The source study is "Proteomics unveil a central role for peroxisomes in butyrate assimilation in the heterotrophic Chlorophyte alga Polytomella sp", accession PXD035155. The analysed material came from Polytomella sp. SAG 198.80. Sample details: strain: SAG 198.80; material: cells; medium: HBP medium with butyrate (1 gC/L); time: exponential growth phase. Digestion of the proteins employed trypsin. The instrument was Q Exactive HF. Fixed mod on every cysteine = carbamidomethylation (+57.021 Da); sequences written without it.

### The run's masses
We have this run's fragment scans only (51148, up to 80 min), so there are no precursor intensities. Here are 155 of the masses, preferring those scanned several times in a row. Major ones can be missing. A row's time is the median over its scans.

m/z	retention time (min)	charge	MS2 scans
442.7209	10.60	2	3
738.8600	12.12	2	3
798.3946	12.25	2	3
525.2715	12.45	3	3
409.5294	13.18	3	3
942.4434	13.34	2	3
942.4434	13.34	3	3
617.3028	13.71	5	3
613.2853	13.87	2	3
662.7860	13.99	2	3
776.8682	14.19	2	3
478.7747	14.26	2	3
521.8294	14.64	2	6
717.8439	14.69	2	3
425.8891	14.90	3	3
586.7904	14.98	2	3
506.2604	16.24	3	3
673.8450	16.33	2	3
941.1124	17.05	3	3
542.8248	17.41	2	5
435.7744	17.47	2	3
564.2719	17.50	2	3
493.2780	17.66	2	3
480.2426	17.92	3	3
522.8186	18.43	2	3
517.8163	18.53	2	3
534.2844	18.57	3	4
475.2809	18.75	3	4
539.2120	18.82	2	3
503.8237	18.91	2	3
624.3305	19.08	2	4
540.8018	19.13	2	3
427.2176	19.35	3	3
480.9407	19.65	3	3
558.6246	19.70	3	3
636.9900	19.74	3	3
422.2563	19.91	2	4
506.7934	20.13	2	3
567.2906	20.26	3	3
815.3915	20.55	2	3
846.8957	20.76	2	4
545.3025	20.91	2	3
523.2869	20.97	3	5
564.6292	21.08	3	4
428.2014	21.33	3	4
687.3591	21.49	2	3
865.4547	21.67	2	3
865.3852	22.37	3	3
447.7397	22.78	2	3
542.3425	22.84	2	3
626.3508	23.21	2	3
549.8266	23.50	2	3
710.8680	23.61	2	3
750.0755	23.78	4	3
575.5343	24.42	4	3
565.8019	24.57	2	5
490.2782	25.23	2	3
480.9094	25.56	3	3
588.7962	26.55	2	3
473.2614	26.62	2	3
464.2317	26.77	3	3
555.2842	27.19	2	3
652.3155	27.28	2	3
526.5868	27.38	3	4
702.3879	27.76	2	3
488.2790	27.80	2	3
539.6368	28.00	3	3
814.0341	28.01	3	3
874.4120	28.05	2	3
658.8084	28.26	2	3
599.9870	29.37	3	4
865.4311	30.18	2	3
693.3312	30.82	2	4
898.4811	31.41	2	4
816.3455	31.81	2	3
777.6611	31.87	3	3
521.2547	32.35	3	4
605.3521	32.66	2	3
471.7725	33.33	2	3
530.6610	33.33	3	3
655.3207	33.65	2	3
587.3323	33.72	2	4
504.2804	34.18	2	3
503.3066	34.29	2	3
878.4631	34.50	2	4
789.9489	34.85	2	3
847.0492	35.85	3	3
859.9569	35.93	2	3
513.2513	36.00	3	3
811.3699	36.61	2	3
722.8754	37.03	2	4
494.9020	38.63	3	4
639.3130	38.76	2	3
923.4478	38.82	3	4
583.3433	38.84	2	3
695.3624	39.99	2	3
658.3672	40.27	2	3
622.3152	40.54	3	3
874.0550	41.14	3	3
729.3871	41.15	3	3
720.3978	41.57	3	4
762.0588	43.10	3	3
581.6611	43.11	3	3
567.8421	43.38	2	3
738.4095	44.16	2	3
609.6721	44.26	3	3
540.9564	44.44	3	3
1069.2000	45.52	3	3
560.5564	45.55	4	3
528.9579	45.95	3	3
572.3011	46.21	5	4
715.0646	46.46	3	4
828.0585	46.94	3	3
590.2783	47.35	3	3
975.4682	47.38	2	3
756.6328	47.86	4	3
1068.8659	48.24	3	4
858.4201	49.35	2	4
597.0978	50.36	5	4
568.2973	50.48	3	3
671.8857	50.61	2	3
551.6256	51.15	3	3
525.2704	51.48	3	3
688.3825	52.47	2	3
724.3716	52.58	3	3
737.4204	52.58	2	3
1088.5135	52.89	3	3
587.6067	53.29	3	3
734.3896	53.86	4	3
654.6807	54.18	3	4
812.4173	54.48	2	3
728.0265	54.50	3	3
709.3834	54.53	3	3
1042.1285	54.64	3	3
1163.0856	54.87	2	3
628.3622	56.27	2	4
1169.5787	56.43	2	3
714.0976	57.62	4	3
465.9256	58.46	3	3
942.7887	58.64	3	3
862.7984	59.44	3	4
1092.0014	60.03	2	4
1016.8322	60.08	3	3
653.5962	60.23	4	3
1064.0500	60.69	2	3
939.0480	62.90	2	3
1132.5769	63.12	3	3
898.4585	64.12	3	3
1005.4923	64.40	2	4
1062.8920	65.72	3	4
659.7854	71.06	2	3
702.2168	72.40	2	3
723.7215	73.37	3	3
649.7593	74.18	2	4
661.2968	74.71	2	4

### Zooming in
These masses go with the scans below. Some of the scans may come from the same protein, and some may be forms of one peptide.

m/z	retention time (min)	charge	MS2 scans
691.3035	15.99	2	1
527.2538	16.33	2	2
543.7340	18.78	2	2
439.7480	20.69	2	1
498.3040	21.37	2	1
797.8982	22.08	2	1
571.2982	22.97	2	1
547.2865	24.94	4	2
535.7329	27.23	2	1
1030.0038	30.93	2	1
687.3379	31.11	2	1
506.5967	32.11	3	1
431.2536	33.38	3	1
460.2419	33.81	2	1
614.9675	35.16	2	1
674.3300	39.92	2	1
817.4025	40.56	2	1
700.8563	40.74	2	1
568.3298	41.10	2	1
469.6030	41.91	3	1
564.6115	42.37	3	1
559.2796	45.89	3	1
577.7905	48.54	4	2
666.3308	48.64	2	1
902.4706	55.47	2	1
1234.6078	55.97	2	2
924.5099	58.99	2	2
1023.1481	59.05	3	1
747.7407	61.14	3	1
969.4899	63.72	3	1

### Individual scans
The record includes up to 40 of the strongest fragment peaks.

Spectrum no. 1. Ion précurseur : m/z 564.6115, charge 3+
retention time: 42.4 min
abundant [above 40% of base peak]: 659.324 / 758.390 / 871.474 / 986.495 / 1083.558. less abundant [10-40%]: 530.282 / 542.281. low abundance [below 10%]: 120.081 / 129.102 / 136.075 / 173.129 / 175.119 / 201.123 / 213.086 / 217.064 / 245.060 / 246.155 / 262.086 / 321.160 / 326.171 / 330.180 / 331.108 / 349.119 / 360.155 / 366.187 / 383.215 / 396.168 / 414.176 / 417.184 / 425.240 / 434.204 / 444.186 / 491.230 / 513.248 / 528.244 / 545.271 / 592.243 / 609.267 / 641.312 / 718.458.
Proposed sequence: M[Oxidation]NSIFPDLVEFHAR (confidence 99%)
What each peak is: 175.119 y_1, 246.155 y_2, 383.215 y_3, 530.282 y_4, 659.324 y_5, 758.390 y_6, 871.474 y_7, 986.495 y_8, 1083.558 y_9, 542.281 y_9²⁺, 262.086 b_2, 349.119 b_3, 609.267 b_5, 366.187 y_3-NH3, 513.248 y_4-NH3, 641.312 y_5-H2O, 321.160 y_5-H2O²⁺, 245.060 b_2-NH3, 331.108 b_3-H2O, 444.186 b_4-H2O, 545.271 b_5-CH4SO, 592.243 b_5-NH3, 173.129 SI-CO internal, 201.123 SI internal, 213.086 PD internal, 326.171 PDL internal, 360.155 FPD internal, 396.168 EFH-H2O internal, 414.176 EFH internal, 425.240 PDLV internal, 120.081 immonium F

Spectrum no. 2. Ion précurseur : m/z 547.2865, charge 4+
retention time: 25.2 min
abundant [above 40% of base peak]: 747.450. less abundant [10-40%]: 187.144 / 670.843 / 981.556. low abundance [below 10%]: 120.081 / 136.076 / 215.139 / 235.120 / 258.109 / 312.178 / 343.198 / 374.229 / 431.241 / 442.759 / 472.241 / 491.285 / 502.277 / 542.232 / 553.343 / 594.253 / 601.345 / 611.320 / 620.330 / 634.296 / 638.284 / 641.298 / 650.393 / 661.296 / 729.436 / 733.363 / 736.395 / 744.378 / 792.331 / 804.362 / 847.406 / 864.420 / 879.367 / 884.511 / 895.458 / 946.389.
Proposed sequence: TLQEINFTEEPHPPHVAVK (confidence 99%)
What each peak is: 553.343 y_5, 650.393 y_6, 747.450 y_7, 374.229 y_7²⁺, 884.511 y_8, 442.759 y_8²⁺, 981.556 y_9, 491.285 y_9²⁺, 620.330 y_11²⁺, 670.843 y_12²⁺, 744.378 y_13²⁺, 215.139 b_2, 343.198 b_3, 472.241 b_4, 611.320 y_11-H2O²⁺, 187.144 a_2, 235.120 PH internal, 258.109 QE internal, 431.241 PPHV internal, 502.277 PPHVA internal, 601.345 PPHVAV internal, 120.081 immonium F

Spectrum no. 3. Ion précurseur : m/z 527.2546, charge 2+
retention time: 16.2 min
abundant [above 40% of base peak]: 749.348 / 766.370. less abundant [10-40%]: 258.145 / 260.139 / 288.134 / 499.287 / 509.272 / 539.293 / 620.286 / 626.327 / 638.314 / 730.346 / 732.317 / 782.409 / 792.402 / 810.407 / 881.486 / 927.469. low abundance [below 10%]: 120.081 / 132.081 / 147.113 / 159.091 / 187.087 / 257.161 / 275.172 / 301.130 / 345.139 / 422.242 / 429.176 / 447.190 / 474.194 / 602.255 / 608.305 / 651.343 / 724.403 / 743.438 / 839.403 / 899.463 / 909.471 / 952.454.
Proposed sequence: TWQESFQK (confidence 99%)
What each peak is: 147.113 y_1, 275.172 y_2, 422.242 y_3, 509.272 y_4, 638.314 y_5, 766.370 y_6, 952.454 y_7, 288.134 b_2, 257.161 y_2-H2O, 258.145 y_2-NH3, 749.348 y_6-NH3, 260.139 a_2, 345.139 QES internal, 120.081 immonium F, 159.091 immonium W

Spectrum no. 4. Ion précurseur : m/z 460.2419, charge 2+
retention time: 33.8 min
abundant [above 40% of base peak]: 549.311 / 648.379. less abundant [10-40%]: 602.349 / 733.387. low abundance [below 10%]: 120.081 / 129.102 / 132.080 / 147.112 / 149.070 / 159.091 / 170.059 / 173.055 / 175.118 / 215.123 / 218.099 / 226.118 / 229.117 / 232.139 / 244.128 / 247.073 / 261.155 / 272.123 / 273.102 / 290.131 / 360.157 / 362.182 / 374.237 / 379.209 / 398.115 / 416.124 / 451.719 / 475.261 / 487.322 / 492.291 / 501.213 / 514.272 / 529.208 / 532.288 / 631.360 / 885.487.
Proposed sequence: WMDLLNK (confidence 90%)
What each peak is: 147.112 y_1, 261.155 y_2, 374.237 y_3, 487.322 y_4, 602.349 y_5, 733.387 y_6, 129.102 y_1-H2O, 244.128 y_2-NH3, 290.131 a_2, 451.719 parent-NH3²⁺, 159.091 immonium W
Probably mixed in: DGVVGLFGR (2+, m/z 460.25): 173.055 b_2, 175.118 y_1, 232.139 y_2, 272.123 b_3, 379.209 y_3, 492.291 y_4, 549.311 y_5, 648.379 y_6

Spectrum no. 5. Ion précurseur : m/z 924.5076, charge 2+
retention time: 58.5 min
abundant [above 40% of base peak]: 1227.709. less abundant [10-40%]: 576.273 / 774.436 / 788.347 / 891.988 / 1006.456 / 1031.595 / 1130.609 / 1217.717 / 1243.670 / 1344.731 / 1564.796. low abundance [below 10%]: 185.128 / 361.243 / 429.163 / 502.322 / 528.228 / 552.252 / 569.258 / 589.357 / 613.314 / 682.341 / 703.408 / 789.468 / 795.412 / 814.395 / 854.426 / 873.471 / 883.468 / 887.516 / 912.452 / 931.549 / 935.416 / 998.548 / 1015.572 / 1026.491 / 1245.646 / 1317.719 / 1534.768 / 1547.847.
Proposed sequence: LAVGYTLDQIANDITLK (confidence 99%)
What each peak is: 361.243 y_3, 589.357 y_5, 703.408 y_6, 774.436 y_7, 887.516 y_8, 1015.572 y_9, 1130.609 y_10, 1243.670 y_11, 1344.731 y_12, 1564.796 y_14, 185.128 b_2, 998.548 y_9-NH3

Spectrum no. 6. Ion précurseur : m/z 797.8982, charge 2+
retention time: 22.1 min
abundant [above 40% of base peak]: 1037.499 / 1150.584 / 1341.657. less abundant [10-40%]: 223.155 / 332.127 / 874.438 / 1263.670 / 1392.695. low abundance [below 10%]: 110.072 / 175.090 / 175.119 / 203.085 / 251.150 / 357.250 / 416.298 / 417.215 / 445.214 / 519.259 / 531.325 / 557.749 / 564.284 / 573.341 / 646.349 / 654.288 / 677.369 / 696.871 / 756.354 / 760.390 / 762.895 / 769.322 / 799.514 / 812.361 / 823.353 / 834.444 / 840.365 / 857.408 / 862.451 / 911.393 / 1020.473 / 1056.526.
Proposed sequence: AMEILYNNDDLKR (confidence 99%)
What each peak is: 175.119 y_1, 416.298 y_3, 531.325 y_4, 646.349 y_5, 760.390 y_6, 874.438 y_7, 1037.499 y_8, 519.259 y_8²⁺, 1150.584 y_9, 1263.670 y_10, 203.085 b_2, 332.127 b_3, 445.214 b_4, 857.408 y_7-NH3, 1020.473 y_8-NH3, 175.090 a_2, 417.215 a_4

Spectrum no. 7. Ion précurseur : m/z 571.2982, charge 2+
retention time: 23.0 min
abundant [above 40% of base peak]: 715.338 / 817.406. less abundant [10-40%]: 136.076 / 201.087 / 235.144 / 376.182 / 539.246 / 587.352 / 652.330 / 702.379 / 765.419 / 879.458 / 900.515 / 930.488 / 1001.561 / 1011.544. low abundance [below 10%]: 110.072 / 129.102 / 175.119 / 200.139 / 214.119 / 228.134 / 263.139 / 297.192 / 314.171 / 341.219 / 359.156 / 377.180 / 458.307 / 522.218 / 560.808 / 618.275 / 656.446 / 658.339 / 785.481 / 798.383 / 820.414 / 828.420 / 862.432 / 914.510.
Proposed sequence: YVNLIYNDK (confidence 99%)
What each peak is: 376.182 y_3, 539.246 y_4, 652.330 y_5, 765.419 y_6, 879.458 y_7, 263.139 b_2, 377.180 b_3, 129.102 y_1-H2O, 359.156 y_3-NH3, 522.218 y_4-NH3, 235.144 a_2, 341.219 NLI internal, 136.076 immonium Y

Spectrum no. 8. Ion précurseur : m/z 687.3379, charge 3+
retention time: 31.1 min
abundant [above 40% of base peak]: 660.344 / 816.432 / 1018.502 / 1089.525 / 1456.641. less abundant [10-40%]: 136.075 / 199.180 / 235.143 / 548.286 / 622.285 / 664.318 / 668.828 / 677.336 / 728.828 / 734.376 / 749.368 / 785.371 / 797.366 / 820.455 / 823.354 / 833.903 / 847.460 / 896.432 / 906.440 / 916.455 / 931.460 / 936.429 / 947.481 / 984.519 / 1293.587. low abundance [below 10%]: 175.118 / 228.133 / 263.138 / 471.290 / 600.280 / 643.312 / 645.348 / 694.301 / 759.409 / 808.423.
Proposed sequence: YVNLIYNDKLEESAMEK picked at isotope +1 (confidence 75%) or YVN[Deamidated]LIYNDKLEESAMEK (confidence 15%)
What each peak is under the best match: 694.301 y_6, 823.354 y_7, 936.429 y_8, 1293.587 y_11, 1456.641 y_12, 728.828 y_12²⁺, 785.371 y_13²⁺, 263.138 b_2, 235.143 a_2, 136.075 immonium Y

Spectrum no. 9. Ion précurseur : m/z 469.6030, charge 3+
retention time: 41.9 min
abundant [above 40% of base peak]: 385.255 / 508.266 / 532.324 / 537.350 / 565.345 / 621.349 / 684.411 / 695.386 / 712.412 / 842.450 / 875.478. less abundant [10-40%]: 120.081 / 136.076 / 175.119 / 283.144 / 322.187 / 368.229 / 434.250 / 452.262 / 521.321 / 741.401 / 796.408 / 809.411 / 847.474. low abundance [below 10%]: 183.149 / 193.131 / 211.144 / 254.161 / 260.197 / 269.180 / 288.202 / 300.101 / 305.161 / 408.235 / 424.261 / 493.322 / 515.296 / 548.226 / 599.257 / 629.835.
Proposed sequence: PRPTIFYFPLR (confidence 99%)
What each peak is: 175.119 y_1, 288.202 y_2, 385.255 y_3, 193.131 y_3²⁺, 532.324 y_4, 695.386 y_5, 842.450 y_6, 254.161 b_2, 452.262 b_4, 565.345 b_5, 712.412 b_6, 875.478 b_7, 368.229 y_3-NH3, 515.296 y_4-NH3, 434.250 b_4-H2O, 537.350 a_5, 183.149 PL-CO internal, 211.144 PL internal, 120.081 immonium F, 136.076 immonium Y

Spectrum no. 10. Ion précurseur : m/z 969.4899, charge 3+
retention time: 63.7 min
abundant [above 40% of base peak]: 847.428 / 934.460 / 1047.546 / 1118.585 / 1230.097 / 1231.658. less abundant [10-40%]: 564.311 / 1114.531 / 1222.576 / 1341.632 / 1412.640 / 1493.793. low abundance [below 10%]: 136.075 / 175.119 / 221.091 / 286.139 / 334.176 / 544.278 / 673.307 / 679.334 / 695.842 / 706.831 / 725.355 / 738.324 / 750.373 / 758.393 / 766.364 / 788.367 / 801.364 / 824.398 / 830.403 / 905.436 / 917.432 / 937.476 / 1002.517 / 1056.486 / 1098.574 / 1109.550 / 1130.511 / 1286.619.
Proposed sequence: no reliable match

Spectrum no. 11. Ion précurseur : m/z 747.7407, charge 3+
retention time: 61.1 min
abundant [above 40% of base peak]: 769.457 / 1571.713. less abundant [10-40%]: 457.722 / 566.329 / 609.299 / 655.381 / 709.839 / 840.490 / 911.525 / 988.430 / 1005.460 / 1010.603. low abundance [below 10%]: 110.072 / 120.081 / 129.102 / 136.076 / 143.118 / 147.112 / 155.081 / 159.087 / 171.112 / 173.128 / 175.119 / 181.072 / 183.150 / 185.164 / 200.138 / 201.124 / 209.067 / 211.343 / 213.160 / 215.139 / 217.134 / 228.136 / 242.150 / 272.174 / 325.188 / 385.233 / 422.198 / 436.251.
Proposed sequence: QQAFEGLCALLVAAPGAVVAAGK (confidence 90%)
What each peak is: 147.112 y_1, 769.457 y_9, 385.233 y_9²⁺, 840.490 y_10, 911.525 y_11, 1010.603 y_12, 1005.460 b_9, 129.102 y_1-H2O, 655.381 y_8-NH3, 988.430 b_9-NH3, 143.118 GL-CO internal, 155.081 PG internal, 171.112 GL internal, 185.164 LV-CO internal, 213.160 LV internal, 228.136 GAV internal, 242.150 VAA internal, 325.188 PGAV internal, 120.081 immonium F

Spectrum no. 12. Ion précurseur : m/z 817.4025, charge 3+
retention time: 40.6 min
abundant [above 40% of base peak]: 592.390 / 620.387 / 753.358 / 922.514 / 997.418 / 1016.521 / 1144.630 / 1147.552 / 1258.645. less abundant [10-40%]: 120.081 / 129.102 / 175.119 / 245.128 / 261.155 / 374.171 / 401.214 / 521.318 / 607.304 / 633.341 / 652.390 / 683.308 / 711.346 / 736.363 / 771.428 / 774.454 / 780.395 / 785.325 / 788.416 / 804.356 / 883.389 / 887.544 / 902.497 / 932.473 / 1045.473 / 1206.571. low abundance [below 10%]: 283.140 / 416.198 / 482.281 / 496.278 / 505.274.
Proposed sequence: none found

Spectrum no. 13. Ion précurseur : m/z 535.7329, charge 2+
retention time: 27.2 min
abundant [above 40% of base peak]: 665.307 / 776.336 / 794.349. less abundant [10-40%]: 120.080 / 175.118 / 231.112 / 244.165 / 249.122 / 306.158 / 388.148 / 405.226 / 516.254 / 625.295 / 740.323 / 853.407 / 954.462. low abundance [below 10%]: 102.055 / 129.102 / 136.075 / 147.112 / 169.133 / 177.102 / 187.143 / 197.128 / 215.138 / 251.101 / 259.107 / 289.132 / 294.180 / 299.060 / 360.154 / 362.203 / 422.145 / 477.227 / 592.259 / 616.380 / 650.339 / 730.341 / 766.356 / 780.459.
Proposed sequence: EFEMEVMR (confidence 99%)
What each peak is: 175.118 y_1, 306.158 y_2, 405.226 y_3, 665.307 y_5, 794.349 y_6, 289.132 y_2-NH3, 516.254 y_4-H2O, 776.336 y_6-H2O, 259.107 b_2-H2O, 388.148 b_3-H2O, 102.055 a_1, 249.122 a_2, 360.154 MEV internal, 120.080 immonium F

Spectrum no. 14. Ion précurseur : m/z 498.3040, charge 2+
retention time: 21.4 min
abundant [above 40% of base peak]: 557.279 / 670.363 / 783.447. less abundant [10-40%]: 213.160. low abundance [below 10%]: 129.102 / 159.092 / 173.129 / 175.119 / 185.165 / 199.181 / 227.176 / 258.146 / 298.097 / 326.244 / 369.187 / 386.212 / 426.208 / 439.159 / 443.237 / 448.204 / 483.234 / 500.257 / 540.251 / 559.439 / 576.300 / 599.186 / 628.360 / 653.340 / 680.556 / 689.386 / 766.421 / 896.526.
Proposed sequence: VLILGGGPNR (confidence 99%)
What each peak is: 175.119 y_1, 386.212 y_3, 443.237 y_4, 500.257 y_5, 557.279 y_6, 670.363 y_7, 783.447 y_8, 896.526 y_9, 213.160 b_2, 326.244 b_3, 369.187 y_3-NH3, 426.208 y_4-NH3, 483.234 y_5-NH3, 540.251 y_6-NH3, 653.340 y_7-NH3, 766.421 y_8-NH3, 185.165 a_2, 199.181 LI-CO internal, 227.176 LI internal

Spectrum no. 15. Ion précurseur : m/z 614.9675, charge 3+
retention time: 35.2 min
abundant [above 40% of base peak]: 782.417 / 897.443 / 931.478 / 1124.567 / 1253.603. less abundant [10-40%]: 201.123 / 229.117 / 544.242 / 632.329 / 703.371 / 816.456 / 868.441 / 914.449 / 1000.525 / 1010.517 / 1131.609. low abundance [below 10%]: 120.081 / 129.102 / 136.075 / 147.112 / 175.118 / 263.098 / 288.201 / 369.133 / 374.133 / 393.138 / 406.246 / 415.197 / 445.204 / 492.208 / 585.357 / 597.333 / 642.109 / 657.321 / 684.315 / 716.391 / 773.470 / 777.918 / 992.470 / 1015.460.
Proposed sequence: VEFDVENIDYNVMKK (confidence 99%)
What each peak is: 147.112 y_1, 406.246 y_3, 782.417 y_6, 897.443 y_7, 1010.517 y_8, 1124.567 y_9, 1253.603 y_10, 229.117 b_2, 129.102 y_1-H2O, 201.123 a_2, 263.098 FD internal, 393.138 DYN internal, 492.208 DYNV internal, 120.081 immonium F, 136.075 immonium Y

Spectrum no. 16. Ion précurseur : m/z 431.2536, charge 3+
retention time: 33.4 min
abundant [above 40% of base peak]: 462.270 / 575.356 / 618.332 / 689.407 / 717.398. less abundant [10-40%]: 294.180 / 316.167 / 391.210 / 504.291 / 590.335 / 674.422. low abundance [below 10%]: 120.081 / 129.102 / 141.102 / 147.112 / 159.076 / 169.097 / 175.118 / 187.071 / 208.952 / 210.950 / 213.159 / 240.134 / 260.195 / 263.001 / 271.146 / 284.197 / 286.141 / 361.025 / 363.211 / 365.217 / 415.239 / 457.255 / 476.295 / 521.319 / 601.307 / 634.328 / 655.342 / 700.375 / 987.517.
Proposed sequence: RYALNVIPAFK (confidence 99%)
What each peak is: 147.112 y_1, 294.180 y_2, 365.217 y_3, 462.270 y_4, 575.356 y_5, 674.422 y_6, 391.210 b_3, 504.291 b_4, 618.332 b_5, 717.398 b_6, 129.102 y_1-H2O, 601.307 b_5-NH3, 700.375 b_6-NH3, 363.211 a_3, 476.295 a_4, 590.335 a_5, 689.407 a_6, 141.102 PA-CO internal, 169.097 PA internal, 213.159 VI internal, 316.167 PAF internal, 120.081 immonium F

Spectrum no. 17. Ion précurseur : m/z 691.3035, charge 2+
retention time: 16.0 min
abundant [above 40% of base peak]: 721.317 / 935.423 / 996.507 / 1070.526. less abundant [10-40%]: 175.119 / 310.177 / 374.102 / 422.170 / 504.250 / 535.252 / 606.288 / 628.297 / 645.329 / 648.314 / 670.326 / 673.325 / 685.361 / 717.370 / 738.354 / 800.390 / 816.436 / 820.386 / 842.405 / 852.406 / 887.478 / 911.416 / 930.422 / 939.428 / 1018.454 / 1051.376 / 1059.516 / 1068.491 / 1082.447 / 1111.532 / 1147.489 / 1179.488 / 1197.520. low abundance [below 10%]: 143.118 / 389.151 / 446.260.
Proposed sequence: AVEM[Oxidation]DVDALCDK (confidence 99%)
What each peak is: 422.170 y_3, 535.252 y_4, 606.288 y_5, 721.317 y_6, 820.386 y_7, 1082.447 y_9, 1018.454 y_9-CH4SO, 1147.489 y_10-CH4SO, 143.118 a_2, 389.151 LCD internal
Probably mixed in: YCGDAVCTPAIR (2+, m/z 691.81): 175.119 y_1, 717.370 y_6, 816.436 y_7, 887.478 y_8, 1059.516 y_10

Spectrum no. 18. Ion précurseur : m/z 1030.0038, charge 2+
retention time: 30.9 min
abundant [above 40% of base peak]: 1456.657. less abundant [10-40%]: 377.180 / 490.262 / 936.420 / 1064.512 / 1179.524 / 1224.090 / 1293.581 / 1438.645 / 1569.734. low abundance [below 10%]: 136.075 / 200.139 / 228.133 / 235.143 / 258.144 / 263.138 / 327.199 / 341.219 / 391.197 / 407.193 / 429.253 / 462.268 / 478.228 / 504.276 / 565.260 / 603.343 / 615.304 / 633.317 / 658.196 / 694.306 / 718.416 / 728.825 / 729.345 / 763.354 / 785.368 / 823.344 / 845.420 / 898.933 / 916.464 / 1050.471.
Relative to scan 7, this peptide measures about 917.41 Da heavier. Shared peaks include scan 7's b_2 and b_3. Moved by the same mass: that scan's y_3 to 1293.581 (y_11 here), y_4 to 1456.657 (y_12 here), y_5 to 1569.734 (y_13 here).
Proposed sequence: YVNLIYNDKLEESAMEK (confidence 99%)
What each peak is: 407.193 y_3, 478.228 y_4, 565.260 y_5, 694.306 y_6, 823.344 y_7, 936.420 y_8, 1064.512 y_9, 1179.524 y_10, 1293.581 y_11, 1456.657 y_12, 728.825 y_12²⁺, 1569.734 y_13, 785.368 y_13²⁺, 898.933 y_15²⁺, 263.138 b_2, 377.180 b_3, 490.262 b_4, 603.343 b_5, 258.144 y_2-H2O, 1438.645 y_12-H2O, 235.143 a_2, 462.268 a_4, 200.139 NL-CO internal, 228.133 NL internal, 327.199 VNL internal, 391.197 IYN internal, 504.276 NLIY internal, 136.075 immonium Y

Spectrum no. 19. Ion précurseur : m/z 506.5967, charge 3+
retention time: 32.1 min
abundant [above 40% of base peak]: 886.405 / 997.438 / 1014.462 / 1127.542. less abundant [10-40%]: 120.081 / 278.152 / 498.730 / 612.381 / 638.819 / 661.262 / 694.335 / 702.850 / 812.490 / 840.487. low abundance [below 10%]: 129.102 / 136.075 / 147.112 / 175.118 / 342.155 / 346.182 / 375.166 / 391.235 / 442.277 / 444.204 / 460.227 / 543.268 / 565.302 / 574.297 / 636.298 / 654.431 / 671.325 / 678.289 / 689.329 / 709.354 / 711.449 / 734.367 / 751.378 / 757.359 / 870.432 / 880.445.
Proposed sequence: IQEGRPSIMDLMK (confidence 98%)
What each peak is: 147.112 y_1, 278.152 y_2, 391.235 y_3, 574.297 y_10²⁺, 638.819 y_11²⁺, 702.850 y_12²⁺, 1127.542 b_10, 129.102 y_1-H2O, 694.335 y_12-NH3²⁺

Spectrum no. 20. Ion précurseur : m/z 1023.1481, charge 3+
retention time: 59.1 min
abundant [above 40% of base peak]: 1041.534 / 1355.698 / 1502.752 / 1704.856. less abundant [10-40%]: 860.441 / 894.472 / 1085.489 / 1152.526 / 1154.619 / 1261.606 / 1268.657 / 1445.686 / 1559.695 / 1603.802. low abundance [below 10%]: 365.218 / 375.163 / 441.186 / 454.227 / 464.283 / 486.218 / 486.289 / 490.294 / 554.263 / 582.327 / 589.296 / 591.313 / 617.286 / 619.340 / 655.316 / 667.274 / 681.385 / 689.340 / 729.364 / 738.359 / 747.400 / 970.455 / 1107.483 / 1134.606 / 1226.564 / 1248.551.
Proposed sequence: SGPLVQVPLQDYFPDYYDDSLTLM[Oxidation]M[Oxidation]K (confidence 90%)
What each peak is: 441.186 y_3, 554.263 y_4, 655.316 y_5, 970.455 y_8, 1085.489 y_9, 1248.551 y_10, 582.327 b_6, 681.385 b_7, 1134.606 b_11, 591.313 y_5-CH4SO, 1559.695 y_13-CH4SO

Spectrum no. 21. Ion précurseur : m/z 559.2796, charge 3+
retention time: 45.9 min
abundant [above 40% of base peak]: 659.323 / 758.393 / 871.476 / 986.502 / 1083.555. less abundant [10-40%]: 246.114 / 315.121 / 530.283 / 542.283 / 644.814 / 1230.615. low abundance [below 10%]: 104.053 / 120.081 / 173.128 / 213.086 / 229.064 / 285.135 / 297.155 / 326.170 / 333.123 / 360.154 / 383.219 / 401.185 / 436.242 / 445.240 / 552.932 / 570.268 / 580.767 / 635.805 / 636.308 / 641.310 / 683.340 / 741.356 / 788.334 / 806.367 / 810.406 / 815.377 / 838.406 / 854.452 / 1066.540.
Against scan 1, this peptide measures about 16.00 Da lighter. Recurring here: that scan's y_4, y_5, y_6, y_7, y_8, y_9 and y_9²⁺. Moved by the same mass: that scan's b_3 to 333.123.
Proposed sequence: MNSIFPDLVEFHAR (confidence 99%)
What each peak is: 530.283 y_4, 659.323 y_5, 758.393 y_6, 871.476 y_7, 436.242 y_7²⁺, 986.502 y_8, 1083.555 y_9, 542.283 y_9²⁺, 1230.615 y_10, 333.123 b_3, 641.310 y_5-H2O, 854.452 y_7-NH3, 229.064 b_2-NH3, 788.334 b_7-NH3, 213.086 PD internal, 285.135 FH internal, 326.170 PDL internal, 360.154 FPD internal, 445.240 SIFP internal, 104.053 immonium M, 120.081 immonium F

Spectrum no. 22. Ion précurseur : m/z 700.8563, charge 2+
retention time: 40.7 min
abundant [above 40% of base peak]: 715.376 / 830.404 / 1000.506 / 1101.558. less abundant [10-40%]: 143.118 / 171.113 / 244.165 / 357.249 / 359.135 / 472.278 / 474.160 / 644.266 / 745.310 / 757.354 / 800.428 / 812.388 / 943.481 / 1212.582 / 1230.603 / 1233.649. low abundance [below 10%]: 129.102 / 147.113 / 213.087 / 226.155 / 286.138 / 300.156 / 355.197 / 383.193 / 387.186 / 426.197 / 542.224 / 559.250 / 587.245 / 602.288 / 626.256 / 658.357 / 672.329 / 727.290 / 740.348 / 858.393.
Proposed sequence: GLETGLDGWDLPK (confidence 99%)
What each peak is: 147.113 y_1, 244.165 y_2, 357.249 y_3, 472.278 y_4, 658.357 y_5, 715.376 y_6, 830.404 y_7, 943.481 y_8, 1000.506 y_9, 1101.558 y_10, 1230.603 y_11, 171.113 b_2, 300.156 b_3, 129.102 y_1-H2O, 226.155 y_2-H2O, 812.388 y_7-H2O, 1212.582 y_11-H2O, 383.193 b_4-H2O, 143.118 a_2, 286.138 GLD internal, 359.135 DGW internal, 387.186 TGLD internal, 474.160 DGWD internal

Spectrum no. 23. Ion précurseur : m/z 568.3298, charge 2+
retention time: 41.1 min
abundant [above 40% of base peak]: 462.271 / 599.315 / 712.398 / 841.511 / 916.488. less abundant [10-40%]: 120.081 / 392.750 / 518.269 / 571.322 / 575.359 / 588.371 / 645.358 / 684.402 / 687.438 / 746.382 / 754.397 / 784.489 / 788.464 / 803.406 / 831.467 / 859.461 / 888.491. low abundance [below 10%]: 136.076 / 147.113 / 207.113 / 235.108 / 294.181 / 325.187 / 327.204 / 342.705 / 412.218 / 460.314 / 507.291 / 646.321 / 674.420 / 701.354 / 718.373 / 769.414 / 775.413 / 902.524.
Against scan 16, the neutral mass is about 156.09 Da lighter. The peaks in common include scan 16's y_1, y_2, y_4, y_5 and y_6.
Proposed sequence: YALNVIPAFK (confidence 99%)
What each peak is: 147.113 y_1, 294.181 y_2, 462.271 y_4, 575.359 y_5, 674.420 y_6, 788.464 y_7, 235.108 b_2, 207.113 a_2, 120.081 immonium F, 136.076 immonium Y
Probably mixed in: IAREEIFGPVQSILK (3+, m/z 567.33): 460.314 y_4, 588.371 y_5, 599.315 b_5, 687.438 y_6, 712.398 b_6, 784.489 y_7, 841.511 y_8, 859.461 b_7, 916.488 b_8

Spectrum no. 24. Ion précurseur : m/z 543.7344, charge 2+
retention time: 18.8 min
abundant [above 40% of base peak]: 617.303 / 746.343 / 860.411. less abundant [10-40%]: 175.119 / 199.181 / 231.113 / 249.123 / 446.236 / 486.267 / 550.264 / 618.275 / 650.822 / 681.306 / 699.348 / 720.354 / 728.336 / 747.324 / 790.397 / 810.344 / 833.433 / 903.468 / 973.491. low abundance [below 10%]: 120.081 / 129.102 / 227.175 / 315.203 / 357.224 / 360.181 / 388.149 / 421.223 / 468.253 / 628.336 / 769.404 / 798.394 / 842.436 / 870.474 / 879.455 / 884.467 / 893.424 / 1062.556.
Relative to scan 13, this peptide measures about 16.00 Da heavier. Recurring here: that scan's y_1. Shifted by that mass: that scan's y_3 to 421.223, y_5 to 681.306, y_6 to 810.344.
Proposed sequence: EFEMEVM[Oxidation]R (confidence 90%)
What each peak is: 175.119 y_1, 421.223 y_3, 550.264 y_4, 681.306 y_5, 810.344 y_6, 357.224 y_3-CH4SO, 486.267 y_4-CH4SO, 617.303 y_5-CH4SO, 893.424 y_7-CH4SO, 388.149 b_3-H2O, 249.123 a_2, 120.081 immonium F

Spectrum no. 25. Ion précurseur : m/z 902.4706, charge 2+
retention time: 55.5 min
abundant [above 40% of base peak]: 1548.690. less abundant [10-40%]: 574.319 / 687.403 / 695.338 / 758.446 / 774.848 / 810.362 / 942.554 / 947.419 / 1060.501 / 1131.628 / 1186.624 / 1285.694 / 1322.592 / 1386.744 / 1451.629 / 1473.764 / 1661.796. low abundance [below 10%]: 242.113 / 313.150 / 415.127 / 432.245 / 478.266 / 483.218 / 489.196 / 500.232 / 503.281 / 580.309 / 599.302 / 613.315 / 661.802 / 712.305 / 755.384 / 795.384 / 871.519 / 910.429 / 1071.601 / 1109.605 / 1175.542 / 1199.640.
Proposed sequence: SATASTVDEALAIAADIGK (confidence 99%)
What each peak is: 432.245 y_4, 503.281 y_5, 574.319 y_6, 687.403 y_7, 758.446 y_8, 871.519 y_9, 942.554 y_10, 1071.601 y_11, 1186.624 y_12, 1285.694 y_13, 1386.744 y_14, 1473.764 y_15, 242.113 b_3-H2O, 313.150 b_4-H2O

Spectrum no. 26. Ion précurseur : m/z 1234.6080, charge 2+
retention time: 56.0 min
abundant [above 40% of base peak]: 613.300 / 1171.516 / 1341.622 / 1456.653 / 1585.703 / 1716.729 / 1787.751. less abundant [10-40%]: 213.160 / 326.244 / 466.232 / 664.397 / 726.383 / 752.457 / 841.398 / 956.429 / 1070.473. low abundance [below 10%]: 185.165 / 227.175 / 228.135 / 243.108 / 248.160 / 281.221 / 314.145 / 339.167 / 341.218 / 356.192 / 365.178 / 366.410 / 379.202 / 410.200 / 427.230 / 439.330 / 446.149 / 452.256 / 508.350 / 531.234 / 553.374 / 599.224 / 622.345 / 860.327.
Proposed sequence: IVILNQAMEDGLTNDDIFSMTK (confidence 99%)
What each peak is: 248.160 y_2, 379.202 y_3, 466.232 y_4, 613.300 y_5, 726.383 y_6, 841.398 y_7, 956.429 y_8, 1070.473 y_9, 1171.516 y_10, 1341.622 y_12, 1456.653 y_13, 1585.703 y_14, 1716.729 y_15, 1787.751 y_16, 213.160 b_2, 326.244 b_3, 439.330 b_4, 553.374 b_5, 752.457 b_7, 664.397 b_6-NH3, 185.165 a_2, 227.175 IL internal, 228.135 LN internal, 243.108 NQ internal, 314.145 NQA internal, 341.218 ILN internal, 356.192 LNQ internal, 427.230 LNQA internal, 446.149 TNDD internal

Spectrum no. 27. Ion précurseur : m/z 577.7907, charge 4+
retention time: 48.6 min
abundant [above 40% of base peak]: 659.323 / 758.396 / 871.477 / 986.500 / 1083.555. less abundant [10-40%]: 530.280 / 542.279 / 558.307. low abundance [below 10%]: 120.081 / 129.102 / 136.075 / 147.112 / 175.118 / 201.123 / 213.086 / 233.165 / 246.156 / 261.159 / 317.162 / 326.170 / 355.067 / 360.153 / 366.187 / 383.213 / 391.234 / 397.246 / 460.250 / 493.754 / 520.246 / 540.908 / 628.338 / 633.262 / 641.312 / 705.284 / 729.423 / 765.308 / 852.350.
Relative to scan 21, the neutral mass is about 632.32 Da heavier. Recurring here: that scan's y_4, y_5, y_6, y_7, y_8, y_9 and y_9²⁺.
Proposed sequence: IFEDKMNSIFPDLVEFHAR (confidence 99%)
What each peak is: 175.118 y_1, 246.156 y_2, 383.213 y_3, 530.280 y_4, 659.323 y_5, 758.396 y_6, 871.477 y_7, 986.500 y_8, 493.754 y_8²⁺, 1083.555 y_9, 542.279 y_9²⁺, 261.159 b_2, 317.162 b_5²⁺, 366.187 y_3-NH3, 641.312 y_5-H2O, 233.165 a_2, 201.123 SI internal, 213.086 PD internal, 326.170 PDL internal, 360.153 FPD internal, 120.081 immonium F

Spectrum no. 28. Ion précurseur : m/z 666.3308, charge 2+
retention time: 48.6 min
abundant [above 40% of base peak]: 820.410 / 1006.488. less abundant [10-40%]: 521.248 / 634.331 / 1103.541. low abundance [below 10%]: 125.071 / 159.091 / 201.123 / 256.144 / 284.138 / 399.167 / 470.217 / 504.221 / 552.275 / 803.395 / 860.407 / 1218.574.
Proposed sequence: IDPWWLSQMR (confidence 99%)
What each peak is: 521.248 y_4, 634.331 y_5, 820.410 y_6, 1006.488 y_7, 1103.541 y_8, 552.275 y_8²⁺, 1218.574 y_9, 504.221 y_4-NH3, 201.123 a_2, 256.144 PW-CO internal, 284.138 PW internal, 399.167 DPW internal, 470.217 PWW internal, 159.091 immonium W

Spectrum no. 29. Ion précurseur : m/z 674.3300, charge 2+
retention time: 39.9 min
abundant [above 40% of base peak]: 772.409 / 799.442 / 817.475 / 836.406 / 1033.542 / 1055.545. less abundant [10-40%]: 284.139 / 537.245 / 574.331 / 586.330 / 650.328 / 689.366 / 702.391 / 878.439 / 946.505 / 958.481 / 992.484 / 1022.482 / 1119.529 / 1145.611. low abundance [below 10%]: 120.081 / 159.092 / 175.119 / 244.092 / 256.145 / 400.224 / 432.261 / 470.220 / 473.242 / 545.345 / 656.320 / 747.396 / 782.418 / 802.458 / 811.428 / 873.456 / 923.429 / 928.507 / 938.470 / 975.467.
Compared with scan 28, this peptide measures about 16.00 Da heavier. Moved by the same mass: scan 28's y_4 to 537.245, y_5 to 650.328, y_6 to 836.406, y_7 to 1022.482, y_8 to 1119.529.
Proposed sequence: IDPWWLSQM[Oxidation]R (confidence 99%)
What each peak is: 175.119 y_1, 537.245 y_4, 650.328 y_5, 836.406 y_6, 1022.482 y_7, 1119.529 y_8, 811.428 b_6, 473.242 y_4-CH4SO, 586.330 y_5-CH4SO, 772.409 y_6-CH4SO, 958.481 y_7-CH4SO, 1055.545 y_8-CH4SO, 159.092 immonium W

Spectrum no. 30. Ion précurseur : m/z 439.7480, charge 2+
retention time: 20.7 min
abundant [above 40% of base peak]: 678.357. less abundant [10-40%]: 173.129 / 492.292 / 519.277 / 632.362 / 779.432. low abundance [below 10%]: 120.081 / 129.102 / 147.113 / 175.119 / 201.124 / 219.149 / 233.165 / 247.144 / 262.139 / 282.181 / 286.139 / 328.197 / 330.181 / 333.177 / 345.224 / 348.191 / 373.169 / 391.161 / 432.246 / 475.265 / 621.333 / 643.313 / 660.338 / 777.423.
Proposed sequence: VFLSVADK (confidence 90%)
What each peak is: 147.113 y_1, 262.139 y_2, 333.177 y_3, 432.246 y_4, 519.277 y_5, 632.362 y_6, 779.432 y_7, 247.144 b_2, 129.102 y_1-H2O, 219.149 a_2, 286.139 VAD internal, 330.181 FLS-H2O internal, 348.191 FLS internal, 373.169 SVAD internal, 120.081 immonium F
Probably mixed in: TVGEFGLR (2+, m/z 439.74): 175.119 y_1, 201.124 b_2, 345.224 y_3, 492.292 y_4, 621.333 y_5, 678.357 y_6, 777.423 y_7

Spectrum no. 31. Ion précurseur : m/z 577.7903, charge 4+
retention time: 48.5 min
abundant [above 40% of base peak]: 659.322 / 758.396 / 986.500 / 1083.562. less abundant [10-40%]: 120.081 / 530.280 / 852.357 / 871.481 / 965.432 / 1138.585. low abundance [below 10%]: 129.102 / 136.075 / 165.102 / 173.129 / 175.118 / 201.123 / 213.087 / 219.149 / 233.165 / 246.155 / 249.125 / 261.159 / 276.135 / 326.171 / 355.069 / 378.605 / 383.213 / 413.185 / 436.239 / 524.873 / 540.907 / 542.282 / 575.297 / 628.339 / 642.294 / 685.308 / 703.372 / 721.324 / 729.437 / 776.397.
Same precursor as scan 27 and at about the same time. Shared peaks include scan 27's y_3, y_4, y_5, y_6, y_7, y_8, y_9 and y_9²⁺.
Proposed sequence: IFEDKMNSIFPDLVEFHAR (confidence 99%)
What each peak is: 175.118 y_1, 246.155 y_2, 383.213 y_3, 530.280 y_4, 659.322 y_5, 758.396 y_6, 871.481 y_7, 436.239 y_7²⁺, 986.500 y_8, 1083.562 y_9, 542.282 y_9²⁺, 261.159 b_2, 965.432 b_8, 642.294 y_5-NH3, 233.165 a_2, 173.129 SI-CO internal, 201.123 SI internal, 213.087 PD internal, 326.171 PDL internal, 120.081 immonium F

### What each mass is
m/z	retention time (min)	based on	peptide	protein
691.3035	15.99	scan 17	AVEM[Oxidation]DVDALCDK	Carbamoyl phosphate synthase arginine-specific large chain, chloroplastic (A0A7S0YCQ4)
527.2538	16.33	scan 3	TWQESFQK	Carbamoyl phosphate synthase arginine-specific large chain, chloroplastic (A0A7S0YCQ4)
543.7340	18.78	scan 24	EFEMEVM[Oxidation]R	Carbamoyl phosphate synthase arginine-specific large chain, chloroplastic (A0A7S0YCQ4)
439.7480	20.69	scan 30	VFLSVADK	Carbamoyl phosphate synthase arginine-specific large chain, chloroplastic (A0A7S0YCQ4)
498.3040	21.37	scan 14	VLILGGGPNR	Carbamoyl phosphate synthase arginine-specific large chain, chloroplastic (A0A7S0YCQ4)
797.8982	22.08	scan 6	AMEILYNNDDLKR	Carbamoyl phosphate synthase arginine-specific large chain, chloroplastic (A0A7S0YCQ4)
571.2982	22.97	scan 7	YVNLIYNDK	glutathione transferase (A0A7S0V6R1)
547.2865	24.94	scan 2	TLQEINFTEEPHPPHVAVK	Carbamoyl phosphate synthase arginine-specific large chain, chloroplastic (A0A7S0YCQ4)
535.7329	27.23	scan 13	EFEMEVMR	Carbamoyl phosphate synthase arginine-specific large chain, chloroplastic (A0A7S0YCQ4)
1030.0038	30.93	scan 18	YVNLIYNDKLEESAMEK	glutathione transferase (A0A7S0V6R1)
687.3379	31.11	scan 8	YVNLIYNDKLEESAMEK picked at isotope +1 (uncertain)	glutathione transferase (A0A7S0V6R1)
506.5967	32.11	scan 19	IQEGRPSIMDLMK	Carbamoyl phosphate synthase arginine-specific large chain, chloroplastic (A0A7S0YCQ4)
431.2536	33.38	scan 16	RYALNVIPAFK	Carbamoyl phosphate synthase arginine-specific large chain, chloroplastic (A0A7S0YCQ4)
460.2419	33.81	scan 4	WMDLLNK	Carbamoyl phosphate synthase arginine-specific large chain, chloroplastic (A0A7S0YCQ4)
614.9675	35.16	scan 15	VEFDVENIDYNVMKK	glutathione transferase (A0A7S0V6R1)
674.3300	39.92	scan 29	IDPWWLSQM[Oxidation]R	Carbamoyl phosphate synthase arginine-specific large chain, chloroplastic (A0A7S0YCQ4)
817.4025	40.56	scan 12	unlabelled	-
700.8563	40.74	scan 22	GLETGLDGWDLPK	Carbamoyl phosphate synthase arginine-specific large chain, chloroplastic (A0A7S0YCQ4)
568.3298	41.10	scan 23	YALNVIPAFK	Carbamoyl phosphate synthase arginine-specific large chain, chloroplastic (A0A7S0YCQ4)
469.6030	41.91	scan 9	PRPTIFYFPLR	glutathione transferase (A0A7S0V6R1)
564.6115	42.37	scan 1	M[Oxidation]NSIFPDLVEFHAR	glutathione transferase (A0A7S0V6R1)
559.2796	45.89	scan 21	MNSIFPDLVEFHAR	glutathione transferase (A0A7S0V6R1)
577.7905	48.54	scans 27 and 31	IFEDKMNSIFPDLVEFHAR	glutathione transferase (A0A7S0V6R1)
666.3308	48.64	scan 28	IDPWWLSQMR	Carbamoyl phosphate synthase arginine-specific large chain, chloroplastic (A0A7S0YCQ4)
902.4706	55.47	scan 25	SATASTVDEALAIAADIGK	Carbamoyl phosphate synthase arginine-specific large chain, chloroplastic (A0A7S0YCQ4)
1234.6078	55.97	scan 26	IVILNQAMEDGLTNDDIFSMTK	Carbamoyl phosphate synthase arginine-specific large chain, chloroplastic (A0A7S0YCQ4)
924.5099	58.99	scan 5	LAVGYTLDQIANDITLK	Carbamoyl phosphate synthase arginine-specific large chain, chloroplastic (A0A7S0YCQ4)
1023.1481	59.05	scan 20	SGPLVQVPLQDYFPDYYDDSLTLM[Oxidation]M[Oxidation]K	Carbamoyl phosphate synthase arginine-specific large chain, chloroplastic (A0A7S0YCQ4)
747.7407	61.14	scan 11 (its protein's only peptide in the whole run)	QQAFEGLCALLVAAPGAVVAAGK	Importin N-terminal domain-containing protein (A0A7S0YTI6) (rests on one peptide)
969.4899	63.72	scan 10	unlabelled	-

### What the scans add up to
- Scans 1, 7, 8, 9, 15, 18, 21, 27 and 31: 6 peptides of glutathione transferase (PPAR00522_LOCUS13798, A0A7S0V6R1, Polytomella parva). These scans cover residues 2-12, 27-41, 102-118 and 173-191 of its 217 residues.
- Scans 2, 3, 4, 5, 6, 13, 14, 16, 17, 19, 20, 22, 23, 24, 25, 26, 28, 29 and 30: 17 peptides of Carbamoyl phosphate synthase arginine-specific large chain, chloroplastic (PPAR00522_LOCUS9383, A0A7S0YCQ4, Polytomella parva). These scans cover residues 104-122, 174-181, 285-301, 348-355, 359-371, 393-424, 474-484, 518-527, 647-653, 693-705, 728-739, 843-861, 915-922, 964-976 and 1030-1055 of its 1055 residues.